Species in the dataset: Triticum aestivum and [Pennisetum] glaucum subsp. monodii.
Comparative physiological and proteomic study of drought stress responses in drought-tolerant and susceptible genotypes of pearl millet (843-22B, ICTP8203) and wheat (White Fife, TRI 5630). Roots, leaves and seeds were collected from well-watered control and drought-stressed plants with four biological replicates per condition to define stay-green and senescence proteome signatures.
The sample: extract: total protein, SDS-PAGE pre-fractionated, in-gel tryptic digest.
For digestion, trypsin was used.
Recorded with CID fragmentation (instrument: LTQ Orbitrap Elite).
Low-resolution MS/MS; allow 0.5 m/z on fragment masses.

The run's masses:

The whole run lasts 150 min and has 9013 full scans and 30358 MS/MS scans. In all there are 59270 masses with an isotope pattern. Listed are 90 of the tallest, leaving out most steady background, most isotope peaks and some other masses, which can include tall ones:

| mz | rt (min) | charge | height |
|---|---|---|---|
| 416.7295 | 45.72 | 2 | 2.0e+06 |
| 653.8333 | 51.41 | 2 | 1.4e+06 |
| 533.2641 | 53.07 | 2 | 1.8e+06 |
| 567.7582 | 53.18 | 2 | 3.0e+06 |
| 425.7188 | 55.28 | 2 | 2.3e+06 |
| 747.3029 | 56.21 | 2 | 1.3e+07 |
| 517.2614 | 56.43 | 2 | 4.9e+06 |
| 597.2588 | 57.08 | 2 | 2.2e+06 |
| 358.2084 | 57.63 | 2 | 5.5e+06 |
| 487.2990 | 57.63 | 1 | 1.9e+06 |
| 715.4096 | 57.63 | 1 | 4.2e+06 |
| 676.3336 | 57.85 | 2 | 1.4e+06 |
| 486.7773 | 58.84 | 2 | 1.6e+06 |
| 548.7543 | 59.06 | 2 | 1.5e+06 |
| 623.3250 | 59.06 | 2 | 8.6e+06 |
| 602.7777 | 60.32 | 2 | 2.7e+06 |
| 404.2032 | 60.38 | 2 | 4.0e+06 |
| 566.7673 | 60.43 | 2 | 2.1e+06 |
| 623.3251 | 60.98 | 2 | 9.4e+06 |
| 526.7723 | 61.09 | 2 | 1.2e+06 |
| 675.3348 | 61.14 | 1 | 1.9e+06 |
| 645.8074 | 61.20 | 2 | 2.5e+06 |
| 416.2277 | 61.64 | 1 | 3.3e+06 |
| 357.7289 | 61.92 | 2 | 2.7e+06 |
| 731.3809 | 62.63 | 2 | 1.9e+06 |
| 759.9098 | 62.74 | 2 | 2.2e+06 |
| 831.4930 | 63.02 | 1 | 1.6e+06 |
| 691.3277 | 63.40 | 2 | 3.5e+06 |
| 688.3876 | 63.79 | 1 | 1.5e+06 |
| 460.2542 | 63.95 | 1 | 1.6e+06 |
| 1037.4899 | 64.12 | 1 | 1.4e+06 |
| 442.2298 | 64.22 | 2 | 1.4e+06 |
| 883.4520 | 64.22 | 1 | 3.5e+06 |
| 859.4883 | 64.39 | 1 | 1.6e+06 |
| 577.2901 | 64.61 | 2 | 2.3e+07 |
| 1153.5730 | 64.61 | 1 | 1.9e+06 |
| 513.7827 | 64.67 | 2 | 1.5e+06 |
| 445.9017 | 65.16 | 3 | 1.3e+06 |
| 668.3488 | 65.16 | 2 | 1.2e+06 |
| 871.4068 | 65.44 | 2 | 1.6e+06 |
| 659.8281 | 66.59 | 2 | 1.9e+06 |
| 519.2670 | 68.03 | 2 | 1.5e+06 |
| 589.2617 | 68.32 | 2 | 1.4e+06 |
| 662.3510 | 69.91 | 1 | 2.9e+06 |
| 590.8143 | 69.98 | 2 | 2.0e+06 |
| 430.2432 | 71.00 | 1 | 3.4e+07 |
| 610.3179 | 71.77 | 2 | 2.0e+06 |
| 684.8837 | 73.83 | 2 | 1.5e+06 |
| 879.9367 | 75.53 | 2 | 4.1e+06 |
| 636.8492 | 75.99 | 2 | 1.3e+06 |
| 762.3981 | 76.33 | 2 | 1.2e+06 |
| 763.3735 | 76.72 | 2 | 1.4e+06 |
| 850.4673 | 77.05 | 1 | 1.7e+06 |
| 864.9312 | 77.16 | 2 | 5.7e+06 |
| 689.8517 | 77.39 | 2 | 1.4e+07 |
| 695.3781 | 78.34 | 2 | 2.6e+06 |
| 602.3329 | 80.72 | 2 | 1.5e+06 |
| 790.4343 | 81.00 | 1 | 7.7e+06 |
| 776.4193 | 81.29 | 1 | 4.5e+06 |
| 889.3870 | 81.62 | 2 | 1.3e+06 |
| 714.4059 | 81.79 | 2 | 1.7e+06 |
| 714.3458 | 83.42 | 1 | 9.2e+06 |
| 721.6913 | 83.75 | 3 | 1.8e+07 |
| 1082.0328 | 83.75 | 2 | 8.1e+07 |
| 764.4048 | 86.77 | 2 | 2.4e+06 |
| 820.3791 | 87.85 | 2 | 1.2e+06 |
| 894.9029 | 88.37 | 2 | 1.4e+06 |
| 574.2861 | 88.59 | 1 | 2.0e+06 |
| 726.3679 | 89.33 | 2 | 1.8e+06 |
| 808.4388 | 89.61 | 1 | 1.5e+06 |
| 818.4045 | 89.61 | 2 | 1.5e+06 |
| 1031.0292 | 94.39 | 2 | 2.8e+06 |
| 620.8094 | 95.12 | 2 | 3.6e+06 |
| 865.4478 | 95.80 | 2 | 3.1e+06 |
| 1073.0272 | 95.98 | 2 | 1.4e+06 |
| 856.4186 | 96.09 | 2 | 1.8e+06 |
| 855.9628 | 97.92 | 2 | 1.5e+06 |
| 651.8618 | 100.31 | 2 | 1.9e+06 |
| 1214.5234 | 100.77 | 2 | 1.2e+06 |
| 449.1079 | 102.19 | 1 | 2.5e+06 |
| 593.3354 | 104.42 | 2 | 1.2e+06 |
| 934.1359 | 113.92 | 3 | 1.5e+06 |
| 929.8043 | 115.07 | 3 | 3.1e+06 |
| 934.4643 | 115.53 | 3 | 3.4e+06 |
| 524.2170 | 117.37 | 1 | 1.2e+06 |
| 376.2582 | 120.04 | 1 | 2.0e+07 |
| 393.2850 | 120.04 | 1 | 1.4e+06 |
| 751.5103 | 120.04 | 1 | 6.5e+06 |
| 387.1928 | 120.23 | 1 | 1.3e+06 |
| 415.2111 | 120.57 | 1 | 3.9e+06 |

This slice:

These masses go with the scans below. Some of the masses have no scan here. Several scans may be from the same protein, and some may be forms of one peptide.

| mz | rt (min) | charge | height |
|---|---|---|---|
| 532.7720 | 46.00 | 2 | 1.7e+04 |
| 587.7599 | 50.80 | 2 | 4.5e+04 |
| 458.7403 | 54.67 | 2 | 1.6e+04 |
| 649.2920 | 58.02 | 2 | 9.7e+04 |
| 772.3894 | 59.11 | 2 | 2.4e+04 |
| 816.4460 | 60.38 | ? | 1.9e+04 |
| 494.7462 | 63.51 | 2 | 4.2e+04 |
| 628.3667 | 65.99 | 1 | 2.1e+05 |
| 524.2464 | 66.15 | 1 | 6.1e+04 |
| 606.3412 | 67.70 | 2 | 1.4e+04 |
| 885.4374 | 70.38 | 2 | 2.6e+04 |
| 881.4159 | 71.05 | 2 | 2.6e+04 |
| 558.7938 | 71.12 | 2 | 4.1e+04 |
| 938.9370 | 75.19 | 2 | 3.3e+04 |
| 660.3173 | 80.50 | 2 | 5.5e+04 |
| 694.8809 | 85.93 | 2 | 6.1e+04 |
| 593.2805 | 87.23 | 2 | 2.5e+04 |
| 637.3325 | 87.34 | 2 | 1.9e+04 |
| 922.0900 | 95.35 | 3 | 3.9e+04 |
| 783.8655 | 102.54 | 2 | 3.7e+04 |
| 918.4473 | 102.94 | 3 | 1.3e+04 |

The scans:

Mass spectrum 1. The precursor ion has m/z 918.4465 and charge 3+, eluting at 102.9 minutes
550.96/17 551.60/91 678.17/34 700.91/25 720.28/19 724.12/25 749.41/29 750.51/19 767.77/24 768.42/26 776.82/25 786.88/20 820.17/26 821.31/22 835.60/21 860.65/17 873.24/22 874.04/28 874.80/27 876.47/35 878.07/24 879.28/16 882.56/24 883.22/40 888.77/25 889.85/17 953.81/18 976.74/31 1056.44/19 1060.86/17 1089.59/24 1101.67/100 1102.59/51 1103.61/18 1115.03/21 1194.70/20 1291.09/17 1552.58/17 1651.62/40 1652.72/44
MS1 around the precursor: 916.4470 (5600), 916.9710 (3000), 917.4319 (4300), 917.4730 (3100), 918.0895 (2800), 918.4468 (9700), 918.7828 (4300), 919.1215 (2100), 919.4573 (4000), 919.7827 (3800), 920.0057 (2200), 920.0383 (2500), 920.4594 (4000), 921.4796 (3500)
Annotated peaks: nothing assigned
Candidate: unassigned

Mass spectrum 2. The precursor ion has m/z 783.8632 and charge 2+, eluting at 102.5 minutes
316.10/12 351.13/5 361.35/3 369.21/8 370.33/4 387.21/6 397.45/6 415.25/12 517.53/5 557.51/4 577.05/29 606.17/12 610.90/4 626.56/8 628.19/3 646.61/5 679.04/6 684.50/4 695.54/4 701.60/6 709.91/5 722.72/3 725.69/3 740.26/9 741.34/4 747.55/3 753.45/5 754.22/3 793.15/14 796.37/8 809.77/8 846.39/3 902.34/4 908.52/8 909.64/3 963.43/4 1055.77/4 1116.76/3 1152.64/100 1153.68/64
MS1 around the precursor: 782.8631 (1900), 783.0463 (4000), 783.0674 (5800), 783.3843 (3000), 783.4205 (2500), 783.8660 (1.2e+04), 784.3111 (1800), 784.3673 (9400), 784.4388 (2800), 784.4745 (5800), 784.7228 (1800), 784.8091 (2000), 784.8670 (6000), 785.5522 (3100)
Annotated peaks: 316.10: b3; 361.35: y2; 387.21: a4; 415.25: b4; 517.53: y4; 577.05: y9^2; 626.56: y10^2; 793.15: y6; 908.52: y7; 909.64: y7+i; 1055.77: y8; 1152.64: y9; 1153.68: y9+i
Candidate: EDAVPFDFEGVWR
How sure: 0.98

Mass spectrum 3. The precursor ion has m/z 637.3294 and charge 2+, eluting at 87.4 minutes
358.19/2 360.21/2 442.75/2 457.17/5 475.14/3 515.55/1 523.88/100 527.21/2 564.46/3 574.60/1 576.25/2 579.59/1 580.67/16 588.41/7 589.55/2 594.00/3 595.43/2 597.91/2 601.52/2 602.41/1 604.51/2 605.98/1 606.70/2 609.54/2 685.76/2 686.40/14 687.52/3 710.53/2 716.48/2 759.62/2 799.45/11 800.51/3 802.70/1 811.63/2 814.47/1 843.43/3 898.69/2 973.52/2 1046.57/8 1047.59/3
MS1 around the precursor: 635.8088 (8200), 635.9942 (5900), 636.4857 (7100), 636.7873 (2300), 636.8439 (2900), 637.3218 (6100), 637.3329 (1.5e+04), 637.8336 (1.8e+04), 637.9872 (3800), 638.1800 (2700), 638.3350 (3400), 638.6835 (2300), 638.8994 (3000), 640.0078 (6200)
Annotated peaks: nothing assigned
Candidate: unknown

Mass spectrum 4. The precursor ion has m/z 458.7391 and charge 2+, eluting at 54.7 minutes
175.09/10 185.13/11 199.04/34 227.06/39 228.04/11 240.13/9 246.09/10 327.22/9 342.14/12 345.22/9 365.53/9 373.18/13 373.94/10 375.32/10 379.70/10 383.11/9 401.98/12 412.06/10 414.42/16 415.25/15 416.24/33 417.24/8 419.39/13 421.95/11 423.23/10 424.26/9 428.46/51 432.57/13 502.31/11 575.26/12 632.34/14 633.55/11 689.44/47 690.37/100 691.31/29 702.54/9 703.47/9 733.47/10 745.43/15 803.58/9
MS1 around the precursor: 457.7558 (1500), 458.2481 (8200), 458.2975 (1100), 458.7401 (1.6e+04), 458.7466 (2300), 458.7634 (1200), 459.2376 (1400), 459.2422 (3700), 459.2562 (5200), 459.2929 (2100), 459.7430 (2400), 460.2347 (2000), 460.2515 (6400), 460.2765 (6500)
Annotated peaks: 246.09: y2; 345.22: y6^2; 632.34: y5; 689.44: y6; 803.58: y8
Candidate: (+42.01)-AGGGEEKVK
How sure: 0.50

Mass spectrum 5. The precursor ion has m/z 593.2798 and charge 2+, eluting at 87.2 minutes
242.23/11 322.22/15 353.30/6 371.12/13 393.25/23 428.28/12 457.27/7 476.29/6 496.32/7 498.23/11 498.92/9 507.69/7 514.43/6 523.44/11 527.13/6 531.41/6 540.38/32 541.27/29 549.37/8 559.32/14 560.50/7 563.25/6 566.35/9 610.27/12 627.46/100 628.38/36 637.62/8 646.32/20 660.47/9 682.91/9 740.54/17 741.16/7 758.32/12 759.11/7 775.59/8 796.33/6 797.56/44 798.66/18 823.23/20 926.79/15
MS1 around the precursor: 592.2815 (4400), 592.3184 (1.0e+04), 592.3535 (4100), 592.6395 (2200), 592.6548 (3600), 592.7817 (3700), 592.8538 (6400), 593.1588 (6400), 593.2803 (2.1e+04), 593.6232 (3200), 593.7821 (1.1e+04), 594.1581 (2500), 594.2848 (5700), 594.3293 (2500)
Annotated peaks: 242.23: b3-18; 322.22: y2; 371.12: b4-18 or y6^2; 393.25: y3; 428.28: b5-18; 531.41: a6; 540.38: y4; 559.32: b6; 560.50: b6+i; 627.46: y5; 628.38: y5+i; 646.32: b7; 740.54: y6; 797.56: y7; 798.66: y7+i
Candidate: DGSEGLSFAFR
How sure: 0.99

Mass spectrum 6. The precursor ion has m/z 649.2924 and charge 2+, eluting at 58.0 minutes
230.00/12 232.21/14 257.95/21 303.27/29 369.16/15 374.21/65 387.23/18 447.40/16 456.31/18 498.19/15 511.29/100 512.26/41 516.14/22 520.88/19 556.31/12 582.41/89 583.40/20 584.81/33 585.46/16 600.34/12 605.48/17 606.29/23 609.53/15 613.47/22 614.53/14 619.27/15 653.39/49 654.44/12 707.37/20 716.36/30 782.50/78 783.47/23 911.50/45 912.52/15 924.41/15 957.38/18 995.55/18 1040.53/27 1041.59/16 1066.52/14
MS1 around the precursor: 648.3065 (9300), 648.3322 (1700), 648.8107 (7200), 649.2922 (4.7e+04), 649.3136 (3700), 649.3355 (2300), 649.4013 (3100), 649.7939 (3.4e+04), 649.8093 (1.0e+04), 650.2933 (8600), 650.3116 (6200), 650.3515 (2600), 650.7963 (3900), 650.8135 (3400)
Annotated peaks: 232.21: y2; 303.27: y3; 369.16: b4-18; 374.21: y4; 387.23: b4; 447.40: y9-18^2; 456.31: y9^2; 511.29: y5; 512.26: y5+i; 516.14: b5; 520.88: y10^2; 556.31: y11^2; 582.41: y6; 583.40: y6+i; 584.81: y12^2; 653.39: y7; 654.44: y7+i; 716.36: b7; 782.50: y8; 783.47: y8+i; 911.50: y9; 912.52: y9+i; 924.41: b9; 995.55: b10; 1040.53: y10; 1041.59: y10+i; 1066.52: b11
Candidate: (+42.01)-SGAEEEAAHAAGR
How sure: 0.99

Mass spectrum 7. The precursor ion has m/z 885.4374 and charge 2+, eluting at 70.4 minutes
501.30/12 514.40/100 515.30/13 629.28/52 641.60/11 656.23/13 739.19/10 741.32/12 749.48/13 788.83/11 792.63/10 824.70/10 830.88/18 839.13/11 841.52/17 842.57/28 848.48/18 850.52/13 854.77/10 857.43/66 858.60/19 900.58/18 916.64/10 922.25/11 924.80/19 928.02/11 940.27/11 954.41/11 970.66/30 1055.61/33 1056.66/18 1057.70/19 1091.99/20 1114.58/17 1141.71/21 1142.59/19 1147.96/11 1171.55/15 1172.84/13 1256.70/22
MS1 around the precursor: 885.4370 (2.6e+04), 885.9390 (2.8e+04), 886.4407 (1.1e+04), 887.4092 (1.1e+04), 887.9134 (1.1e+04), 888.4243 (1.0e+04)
Annotated peaks: 514.40: y5; 515.30: y5+i; 629.28: y6; 656.23: b6; 857.43: y8; 858.60: y8+i; 970.66: y9; 1057.70: y10; 1114.58: y11; 1141.71: b11; 1142.59: b11+i; 1171.55: y12; 1256.70: b12
Candidate: IVEEQGGSIDIDPQGGR
How sure: 0.90

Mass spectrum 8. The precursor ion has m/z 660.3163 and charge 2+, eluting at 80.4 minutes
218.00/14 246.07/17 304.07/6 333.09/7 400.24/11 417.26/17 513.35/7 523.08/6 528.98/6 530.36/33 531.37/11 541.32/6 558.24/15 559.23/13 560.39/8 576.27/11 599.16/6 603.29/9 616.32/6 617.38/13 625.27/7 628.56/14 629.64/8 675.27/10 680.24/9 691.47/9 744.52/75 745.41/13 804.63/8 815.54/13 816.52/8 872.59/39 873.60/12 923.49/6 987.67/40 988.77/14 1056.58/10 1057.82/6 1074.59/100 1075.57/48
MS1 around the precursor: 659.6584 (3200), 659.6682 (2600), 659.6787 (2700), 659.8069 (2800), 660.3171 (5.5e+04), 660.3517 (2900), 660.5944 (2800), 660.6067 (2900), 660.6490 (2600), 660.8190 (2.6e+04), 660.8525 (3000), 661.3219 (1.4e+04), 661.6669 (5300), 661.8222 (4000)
Annotated peaks: 218.00: a2; 246.07: b2; 304.07: y2; 333.09: b3; 400.24: y3-17; 417.26: y3; 513.35: y4-17; 528.98: y10-18^2; 530.36: y4; 531.37: y4+i; 558.24: b6-18; 576.27: b6; 603.29: y11^2; 675.27: b7; 744.52: y6; 745.41: y6+i; 815.54: y7; 816.52: y7+i; 872.59: y8; 873.60: y8+i; 987.67: y9; 988.77: y9+i; 1056.58: y10-18; 1074.59: y10; 1075.57: y10+i
Candidate: NMSDGAVDLLER
How sure: 0.99

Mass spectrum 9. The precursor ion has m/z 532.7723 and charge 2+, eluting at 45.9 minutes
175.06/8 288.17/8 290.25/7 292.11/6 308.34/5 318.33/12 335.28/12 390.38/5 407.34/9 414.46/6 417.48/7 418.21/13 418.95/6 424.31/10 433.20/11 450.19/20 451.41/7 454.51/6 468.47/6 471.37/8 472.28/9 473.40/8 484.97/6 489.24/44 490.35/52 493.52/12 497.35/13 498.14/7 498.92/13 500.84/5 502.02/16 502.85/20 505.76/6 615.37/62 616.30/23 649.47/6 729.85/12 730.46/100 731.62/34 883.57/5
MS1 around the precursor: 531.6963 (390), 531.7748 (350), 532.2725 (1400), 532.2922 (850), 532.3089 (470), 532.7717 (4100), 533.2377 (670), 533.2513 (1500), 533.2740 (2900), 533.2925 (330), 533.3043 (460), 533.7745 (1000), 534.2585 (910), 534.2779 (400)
Annotated peaks: 308.34: y6^2; 318.33: b2-17; 335.28: b2; 390.38: y4; 424.31: b7^2; 433.20: b3-17; 450.19: b3; 615.37: y6; 616.30: y6+i; 730.46: y7; 731.62: y7+i; 883.57: y8-18
Candidate: YK(+43.01)DPQTAAK
How sure: 0.90

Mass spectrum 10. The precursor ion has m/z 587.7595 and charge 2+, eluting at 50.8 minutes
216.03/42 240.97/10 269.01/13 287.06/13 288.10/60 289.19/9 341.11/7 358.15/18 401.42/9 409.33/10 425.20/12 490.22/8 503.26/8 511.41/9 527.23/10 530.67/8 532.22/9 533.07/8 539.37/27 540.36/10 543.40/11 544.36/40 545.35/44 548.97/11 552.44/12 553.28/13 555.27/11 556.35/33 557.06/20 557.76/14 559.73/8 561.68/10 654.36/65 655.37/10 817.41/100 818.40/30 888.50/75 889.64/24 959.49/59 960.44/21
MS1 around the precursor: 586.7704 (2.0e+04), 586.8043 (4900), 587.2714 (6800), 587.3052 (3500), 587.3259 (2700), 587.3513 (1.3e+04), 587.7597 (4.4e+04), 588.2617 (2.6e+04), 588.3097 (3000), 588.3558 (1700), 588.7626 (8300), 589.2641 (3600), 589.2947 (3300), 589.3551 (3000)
Annotated peaks: 216.03: b2; 269.01: b3-18; 287.06: b3; 341.11: b4-17; 358.15: b4; 409.33: y6^2; 425.20: y3; 503.26: b5-18; 539.37: y4; 540.36: y4+i; 654.36: y5; 655.37: y5+i; 817.41: y6; 818.40: y6+i; 888.50: y7; 889.64: y7+i; 959.49: y8; 960.44: y8+i
Candidate: NTAAYDNYSR
How sure: 0.99

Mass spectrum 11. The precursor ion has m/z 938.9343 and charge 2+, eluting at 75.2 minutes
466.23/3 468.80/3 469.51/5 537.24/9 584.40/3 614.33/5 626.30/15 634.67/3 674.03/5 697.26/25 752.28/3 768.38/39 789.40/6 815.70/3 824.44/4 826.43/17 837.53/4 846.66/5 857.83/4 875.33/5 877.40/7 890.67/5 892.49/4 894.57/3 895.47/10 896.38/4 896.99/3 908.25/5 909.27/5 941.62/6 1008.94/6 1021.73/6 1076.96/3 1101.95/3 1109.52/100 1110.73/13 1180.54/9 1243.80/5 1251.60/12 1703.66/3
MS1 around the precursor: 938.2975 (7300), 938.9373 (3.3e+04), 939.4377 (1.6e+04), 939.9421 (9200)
Annotated peaks: 466.23: b5-18; 537.24: b6-18; 614.33: y6; 626.30: b7; 697.26: b8; 768.38: b9; 789.40: y17^2; 826.43: y8; 941.62: y9; 1109.52: y11; 1180.54: y12; 1251.60: y13
Candidate: (+42.01)-AADPSAAAAPADPDGPDAVR
How sure: 0.90

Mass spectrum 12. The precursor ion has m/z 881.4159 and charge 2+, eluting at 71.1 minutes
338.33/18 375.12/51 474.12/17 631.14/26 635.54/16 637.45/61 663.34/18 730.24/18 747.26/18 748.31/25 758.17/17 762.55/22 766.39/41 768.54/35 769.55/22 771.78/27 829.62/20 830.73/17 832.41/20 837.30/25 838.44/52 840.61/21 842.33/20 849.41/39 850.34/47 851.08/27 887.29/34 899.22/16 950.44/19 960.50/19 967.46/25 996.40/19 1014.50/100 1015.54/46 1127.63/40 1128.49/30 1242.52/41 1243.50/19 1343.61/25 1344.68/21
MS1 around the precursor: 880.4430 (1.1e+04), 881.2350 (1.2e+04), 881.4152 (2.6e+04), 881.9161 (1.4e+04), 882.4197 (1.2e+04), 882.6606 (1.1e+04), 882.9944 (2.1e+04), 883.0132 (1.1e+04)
Annotated peaks: 375.12: y3; 637.45: y5; 663.34: y11-18^2; 730.24: b7-18; 748.31: b7; 766.39: y6; 996.40: b9; 1014.50: y8; 1015.54: y8+i; 1127.63: y9; 1128.49: y9+i; 1242.52: y10; 1243.50: y10+i; 1343.61: y11; 1344.68: y11+i
Candidate: TTSETDLM(+15.99)TEYVVTR
How sure: 0.99

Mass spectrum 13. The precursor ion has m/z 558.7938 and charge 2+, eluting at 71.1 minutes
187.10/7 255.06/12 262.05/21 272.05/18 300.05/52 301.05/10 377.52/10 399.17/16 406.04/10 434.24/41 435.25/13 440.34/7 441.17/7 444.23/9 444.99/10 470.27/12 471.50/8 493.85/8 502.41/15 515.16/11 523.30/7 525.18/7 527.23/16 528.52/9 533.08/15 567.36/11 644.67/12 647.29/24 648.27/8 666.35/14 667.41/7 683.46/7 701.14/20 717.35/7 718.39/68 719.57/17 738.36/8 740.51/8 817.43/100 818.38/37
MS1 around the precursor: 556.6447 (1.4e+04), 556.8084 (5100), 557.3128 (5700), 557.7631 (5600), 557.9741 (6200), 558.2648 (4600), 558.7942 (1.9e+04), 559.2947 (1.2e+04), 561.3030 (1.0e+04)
Annotated peaks: 262.05: y2; 272.05: a2; 300.05: b2; 399.17: b3; 434.24: y4; 435.25: y4+i; 470.27: b4; 502.41: y9^2; 515.16: y5-18; 533.08: y5; 567.36: b5-17; 647.29: y6; 648.27: y6+i; 666.35: b6-17; 667.41: b6-17+i; 683.46: b6; 718.39: y7; 719.57: y7+i; 740.51: b7; 817.43: y8; 818.38: y8+i
Candidate: LWVANVGDSR
How sure: 0.99

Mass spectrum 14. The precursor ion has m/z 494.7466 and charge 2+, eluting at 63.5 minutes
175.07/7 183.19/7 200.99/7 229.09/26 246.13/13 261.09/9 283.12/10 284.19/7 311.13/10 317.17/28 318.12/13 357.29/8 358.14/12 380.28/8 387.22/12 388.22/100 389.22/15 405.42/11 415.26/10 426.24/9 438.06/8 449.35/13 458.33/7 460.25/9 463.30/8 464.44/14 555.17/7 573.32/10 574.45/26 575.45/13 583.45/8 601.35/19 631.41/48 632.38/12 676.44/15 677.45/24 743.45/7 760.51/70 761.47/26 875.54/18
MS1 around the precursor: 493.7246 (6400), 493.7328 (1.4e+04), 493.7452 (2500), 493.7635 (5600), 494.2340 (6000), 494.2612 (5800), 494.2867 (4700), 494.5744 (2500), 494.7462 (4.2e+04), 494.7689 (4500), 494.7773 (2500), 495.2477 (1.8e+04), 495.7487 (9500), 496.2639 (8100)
Annotated peaks: 175.07: y1; 200.99: a2; 229.09: b2; 246.13: y2; 317.17: y3; 358.14: b3; 388.22: y4; 389.22: y4+i; 415.26: b4; 574.45: y5; 575.45: y5+i; 583.45: b5-18; 601.35: b5; 631.41: y6; 632.38: y6+i; 760.51: y7; 761.47: y7+i; 875.54: y8
Candidate: IDEGWAAAR
How sure: 0.99

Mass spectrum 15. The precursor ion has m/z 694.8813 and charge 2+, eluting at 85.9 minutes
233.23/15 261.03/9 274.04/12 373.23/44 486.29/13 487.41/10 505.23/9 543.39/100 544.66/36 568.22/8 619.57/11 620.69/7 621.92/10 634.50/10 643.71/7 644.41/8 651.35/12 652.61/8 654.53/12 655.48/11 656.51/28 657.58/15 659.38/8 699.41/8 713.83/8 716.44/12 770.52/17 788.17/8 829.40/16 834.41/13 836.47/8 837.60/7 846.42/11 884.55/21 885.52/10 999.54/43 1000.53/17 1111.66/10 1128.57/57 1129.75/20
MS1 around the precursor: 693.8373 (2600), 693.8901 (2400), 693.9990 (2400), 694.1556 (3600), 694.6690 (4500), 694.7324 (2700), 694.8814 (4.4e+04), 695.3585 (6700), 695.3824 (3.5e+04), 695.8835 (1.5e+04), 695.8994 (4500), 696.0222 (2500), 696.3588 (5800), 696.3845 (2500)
Annotated peaks: 233.23: a2; 261.03: b2; 373.23: y3; 486.29: y4; 505.23: b4; 543.39: y5; 656.51: y6; 657.58: y6+i; 770.52: y7; 829.40: b7-17; 846.42: b7; 884.55: y8; 885.52: y8+i; 999.54: y9; 1000.53: y9+i; 1111.66: y10-17; 1128.57: y10; 1129.75: y10+i
Candidate: FLEDNNLGLVVR
How sure: 0.99

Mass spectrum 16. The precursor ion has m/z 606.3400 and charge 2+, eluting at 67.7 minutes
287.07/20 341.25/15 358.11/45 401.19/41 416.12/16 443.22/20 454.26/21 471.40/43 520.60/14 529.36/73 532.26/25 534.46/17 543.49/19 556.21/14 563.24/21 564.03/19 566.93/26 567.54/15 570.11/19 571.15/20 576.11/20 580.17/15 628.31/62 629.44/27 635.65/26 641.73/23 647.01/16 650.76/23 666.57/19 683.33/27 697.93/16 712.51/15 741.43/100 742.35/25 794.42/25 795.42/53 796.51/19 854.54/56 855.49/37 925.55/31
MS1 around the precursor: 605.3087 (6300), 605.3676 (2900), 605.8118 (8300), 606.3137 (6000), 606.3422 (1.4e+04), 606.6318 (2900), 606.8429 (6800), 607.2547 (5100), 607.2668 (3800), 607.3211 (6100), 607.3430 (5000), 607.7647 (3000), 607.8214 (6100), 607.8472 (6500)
Annotated peaks: 287.07: b2; 358.11: b3; 401.19: y3; 443.22: a4; 454.26: b4-17; 471.40: b4; 529.36: y4; 628.31: y5; 629.44: y5+i; 683.33: b6; 741.43: y6; 742.35: y6+i; 794.42: b7-17; 854.54: y7; 855.49: y7+i; 925.55: y8
Candidate: DK(+43.01)AIIVQPER
How sure: 0.85

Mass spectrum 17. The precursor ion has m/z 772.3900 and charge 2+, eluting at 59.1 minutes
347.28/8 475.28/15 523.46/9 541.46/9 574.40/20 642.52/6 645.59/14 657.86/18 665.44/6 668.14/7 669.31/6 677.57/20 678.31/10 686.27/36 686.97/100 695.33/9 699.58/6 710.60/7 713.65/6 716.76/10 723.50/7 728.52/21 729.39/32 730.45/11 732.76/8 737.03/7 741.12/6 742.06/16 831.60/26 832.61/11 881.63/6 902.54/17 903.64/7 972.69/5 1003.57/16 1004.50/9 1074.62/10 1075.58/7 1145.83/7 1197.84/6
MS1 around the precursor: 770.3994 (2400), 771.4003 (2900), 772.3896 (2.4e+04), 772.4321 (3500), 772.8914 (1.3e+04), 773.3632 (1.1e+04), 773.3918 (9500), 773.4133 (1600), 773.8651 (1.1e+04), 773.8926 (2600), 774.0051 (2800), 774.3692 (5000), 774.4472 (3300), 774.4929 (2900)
Annotated peaks: 347.28: y3; 475.28: y4; 523.46: b6-18; 541.46: b6; 574.40: y5; 642.52: b7; 645.59: y6; 677.57: y14-18^2; 686.27: y14^2; 695.33: b8-18; 699.58: y7-17; 737.03: y15^2; 831.60: y8; 832.61: y8+i; 902.54: y9; 903.64: y9+i; 1003.57: y10; 1004.50: y10+i; 1074.62: y11; 1075.58: y11+i; 1197.84: b13
Candidate: ATPEAATADAAVQTAR
How sure: 0.99

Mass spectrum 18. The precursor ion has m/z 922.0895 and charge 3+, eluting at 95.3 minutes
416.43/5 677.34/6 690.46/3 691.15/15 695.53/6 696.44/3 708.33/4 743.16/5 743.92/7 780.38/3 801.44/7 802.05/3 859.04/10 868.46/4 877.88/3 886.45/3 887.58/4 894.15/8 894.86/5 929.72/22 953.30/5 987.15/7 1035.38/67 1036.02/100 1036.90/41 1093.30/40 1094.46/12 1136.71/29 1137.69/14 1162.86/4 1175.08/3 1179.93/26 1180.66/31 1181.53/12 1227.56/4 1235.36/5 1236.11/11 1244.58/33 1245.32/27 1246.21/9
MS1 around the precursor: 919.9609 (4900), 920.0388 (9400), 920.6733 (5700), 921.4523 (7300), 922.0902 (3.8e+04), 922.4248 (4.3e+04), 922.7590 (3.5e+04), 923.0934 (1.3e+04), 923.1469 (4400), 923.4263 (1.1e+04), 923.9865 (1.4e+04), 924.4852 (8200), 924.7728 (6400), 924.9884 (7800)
Annotated peaks: 416.43: y3; 677.34: b6-18; 691.15: y19^3; 894.15: y16^2; 929.72: y17^2; 987.15: y18^2; 1035.38: y19^2; 1093.30: y20^2; 1136.71: y21^2; 1175.08: b22^2; 1179.93: y22^2; 1244.58: y23^2
Candidate: YLESSDPDAADDAEGEADRLLDQIR
How sure: 0.90

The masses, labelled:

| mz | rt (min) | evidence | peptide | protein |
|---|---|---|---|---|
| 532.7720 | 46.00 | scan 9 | YK(+43.01)DPQTAAK | protein-serine/threonine phosphatase (A0A9R1E2B3) |
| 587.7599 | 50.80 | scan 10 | NTAAYDNYSR | a variant or close relative of pyruvate decarboxylase (A0A3B6ITJ5) |
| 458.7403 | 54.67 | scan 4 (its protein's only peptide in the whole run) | (+42.01)-AGGGEEKVK (only a guess) | Glutathione S-transferase (A0A3B6S8P6), if the peptide is right (rests on one peptide) |
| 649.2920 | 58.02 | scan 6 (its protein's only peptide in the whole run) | (+42.01)-SGAEEEAAHAAGR | non-specific serine/threonine protein kinase (A0A9R1EQ29) (rests on one peptide) |
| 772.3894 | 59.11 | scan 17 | ATPEAATADAAVQTAR | Exocyst complex component Sec8 (A0A9R1N060) |
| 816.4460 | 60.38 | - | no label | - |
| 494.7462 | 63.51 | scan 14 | IDEGWAAAR | Exocyst complex component Sec8 (A0A9R1N060) |
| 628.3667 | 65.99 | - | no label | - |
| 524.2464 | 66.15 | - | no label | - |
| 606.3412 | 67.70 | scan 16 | DK(+43.01)AIIVQPER | pyruvate decarboxylase (A0A3B6ITJ5) |
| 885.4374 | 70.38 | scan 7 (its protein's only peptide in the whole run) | IVEEQGGSIDIDPQGGR | FAD-binding PCMH-type domain-containing protein (A0A9R1KD71) (rests on one peptide) |
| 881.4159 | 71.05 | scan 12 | TTSETDLM(+15.99)TEYVVTR | Mitogen-activated protein kinase (A0A3B5Y080) |
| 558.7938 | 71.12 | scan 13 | LWVANVGDSR | protein-serine/threonine phosphatase (A0A9R1E2B3) |
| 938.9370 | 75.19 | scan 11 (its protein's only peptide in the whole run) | (+42.01)-AADPSAAAAPADPDGPDAVR | Protein transport protein SEC23 (A0A9R1G9T0) (rests on one peptide) |
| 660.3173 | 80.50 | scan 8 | NMSDGAVDLLER | Mitogen-activated protein kinase (A0A3B5Y080) |
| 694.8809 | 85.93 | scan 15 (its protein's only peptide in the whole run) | FLEDNNLGLVVR | Serine/threonine-protein phosphatase 5 (A0A9R1FHP9) (rests on one peptide) |
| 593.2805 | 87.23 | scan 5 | DGSEGLSFAFR | Exocyst complex component Sec8 (A0A9R1N060) |
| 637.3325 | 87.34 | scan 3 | no label | - |
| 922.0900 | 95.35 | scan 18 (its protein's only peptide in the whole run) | YLESSDPDAADDAEGEADRLLDQIR | Phosphoinositide phospholipase C (A0A9R1J6V1) (rests on one peptide) |
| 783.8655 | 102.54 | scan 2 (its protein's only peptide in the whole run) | EDAVPFDFEGVWR | 3''-deamino-3''-oxonicotianamine reductase (A0A9R1E1A9) (rests on one peptide) |
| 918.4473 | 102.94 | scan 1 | no label | - |

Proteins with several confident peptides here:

- Scans 5, 14 and 17: 3 peptides of Exocyst complex component Sec8 (CFC21_097874, A0A9R1N060, Triticum aestivum). These scans cover residues 28-36, 524-539 and 551-561 of its 1053 residues.
- Scans 8 and 12: 2 peptides of Mitogen-activated protein kinase (LOC123049193, A0A3B5Y080, Triticum aestivum). These scans cover residues 194-208 and 298-309 of its 377 residues.
- Scans 9 and 13: 2 peptides of protein-serine/threonine phosphatase (CFC21_017756, A0A9R1E2B3, Triticum aestivum). These scans cover residues 141-150 and 252-260 of its 284 residues.
- Scans 10 and 16: 2 peptides of pyruvate decarboxylase (LOC123092445, A0A3B6ITJ5, Triticum aestivum) or of its close relatives.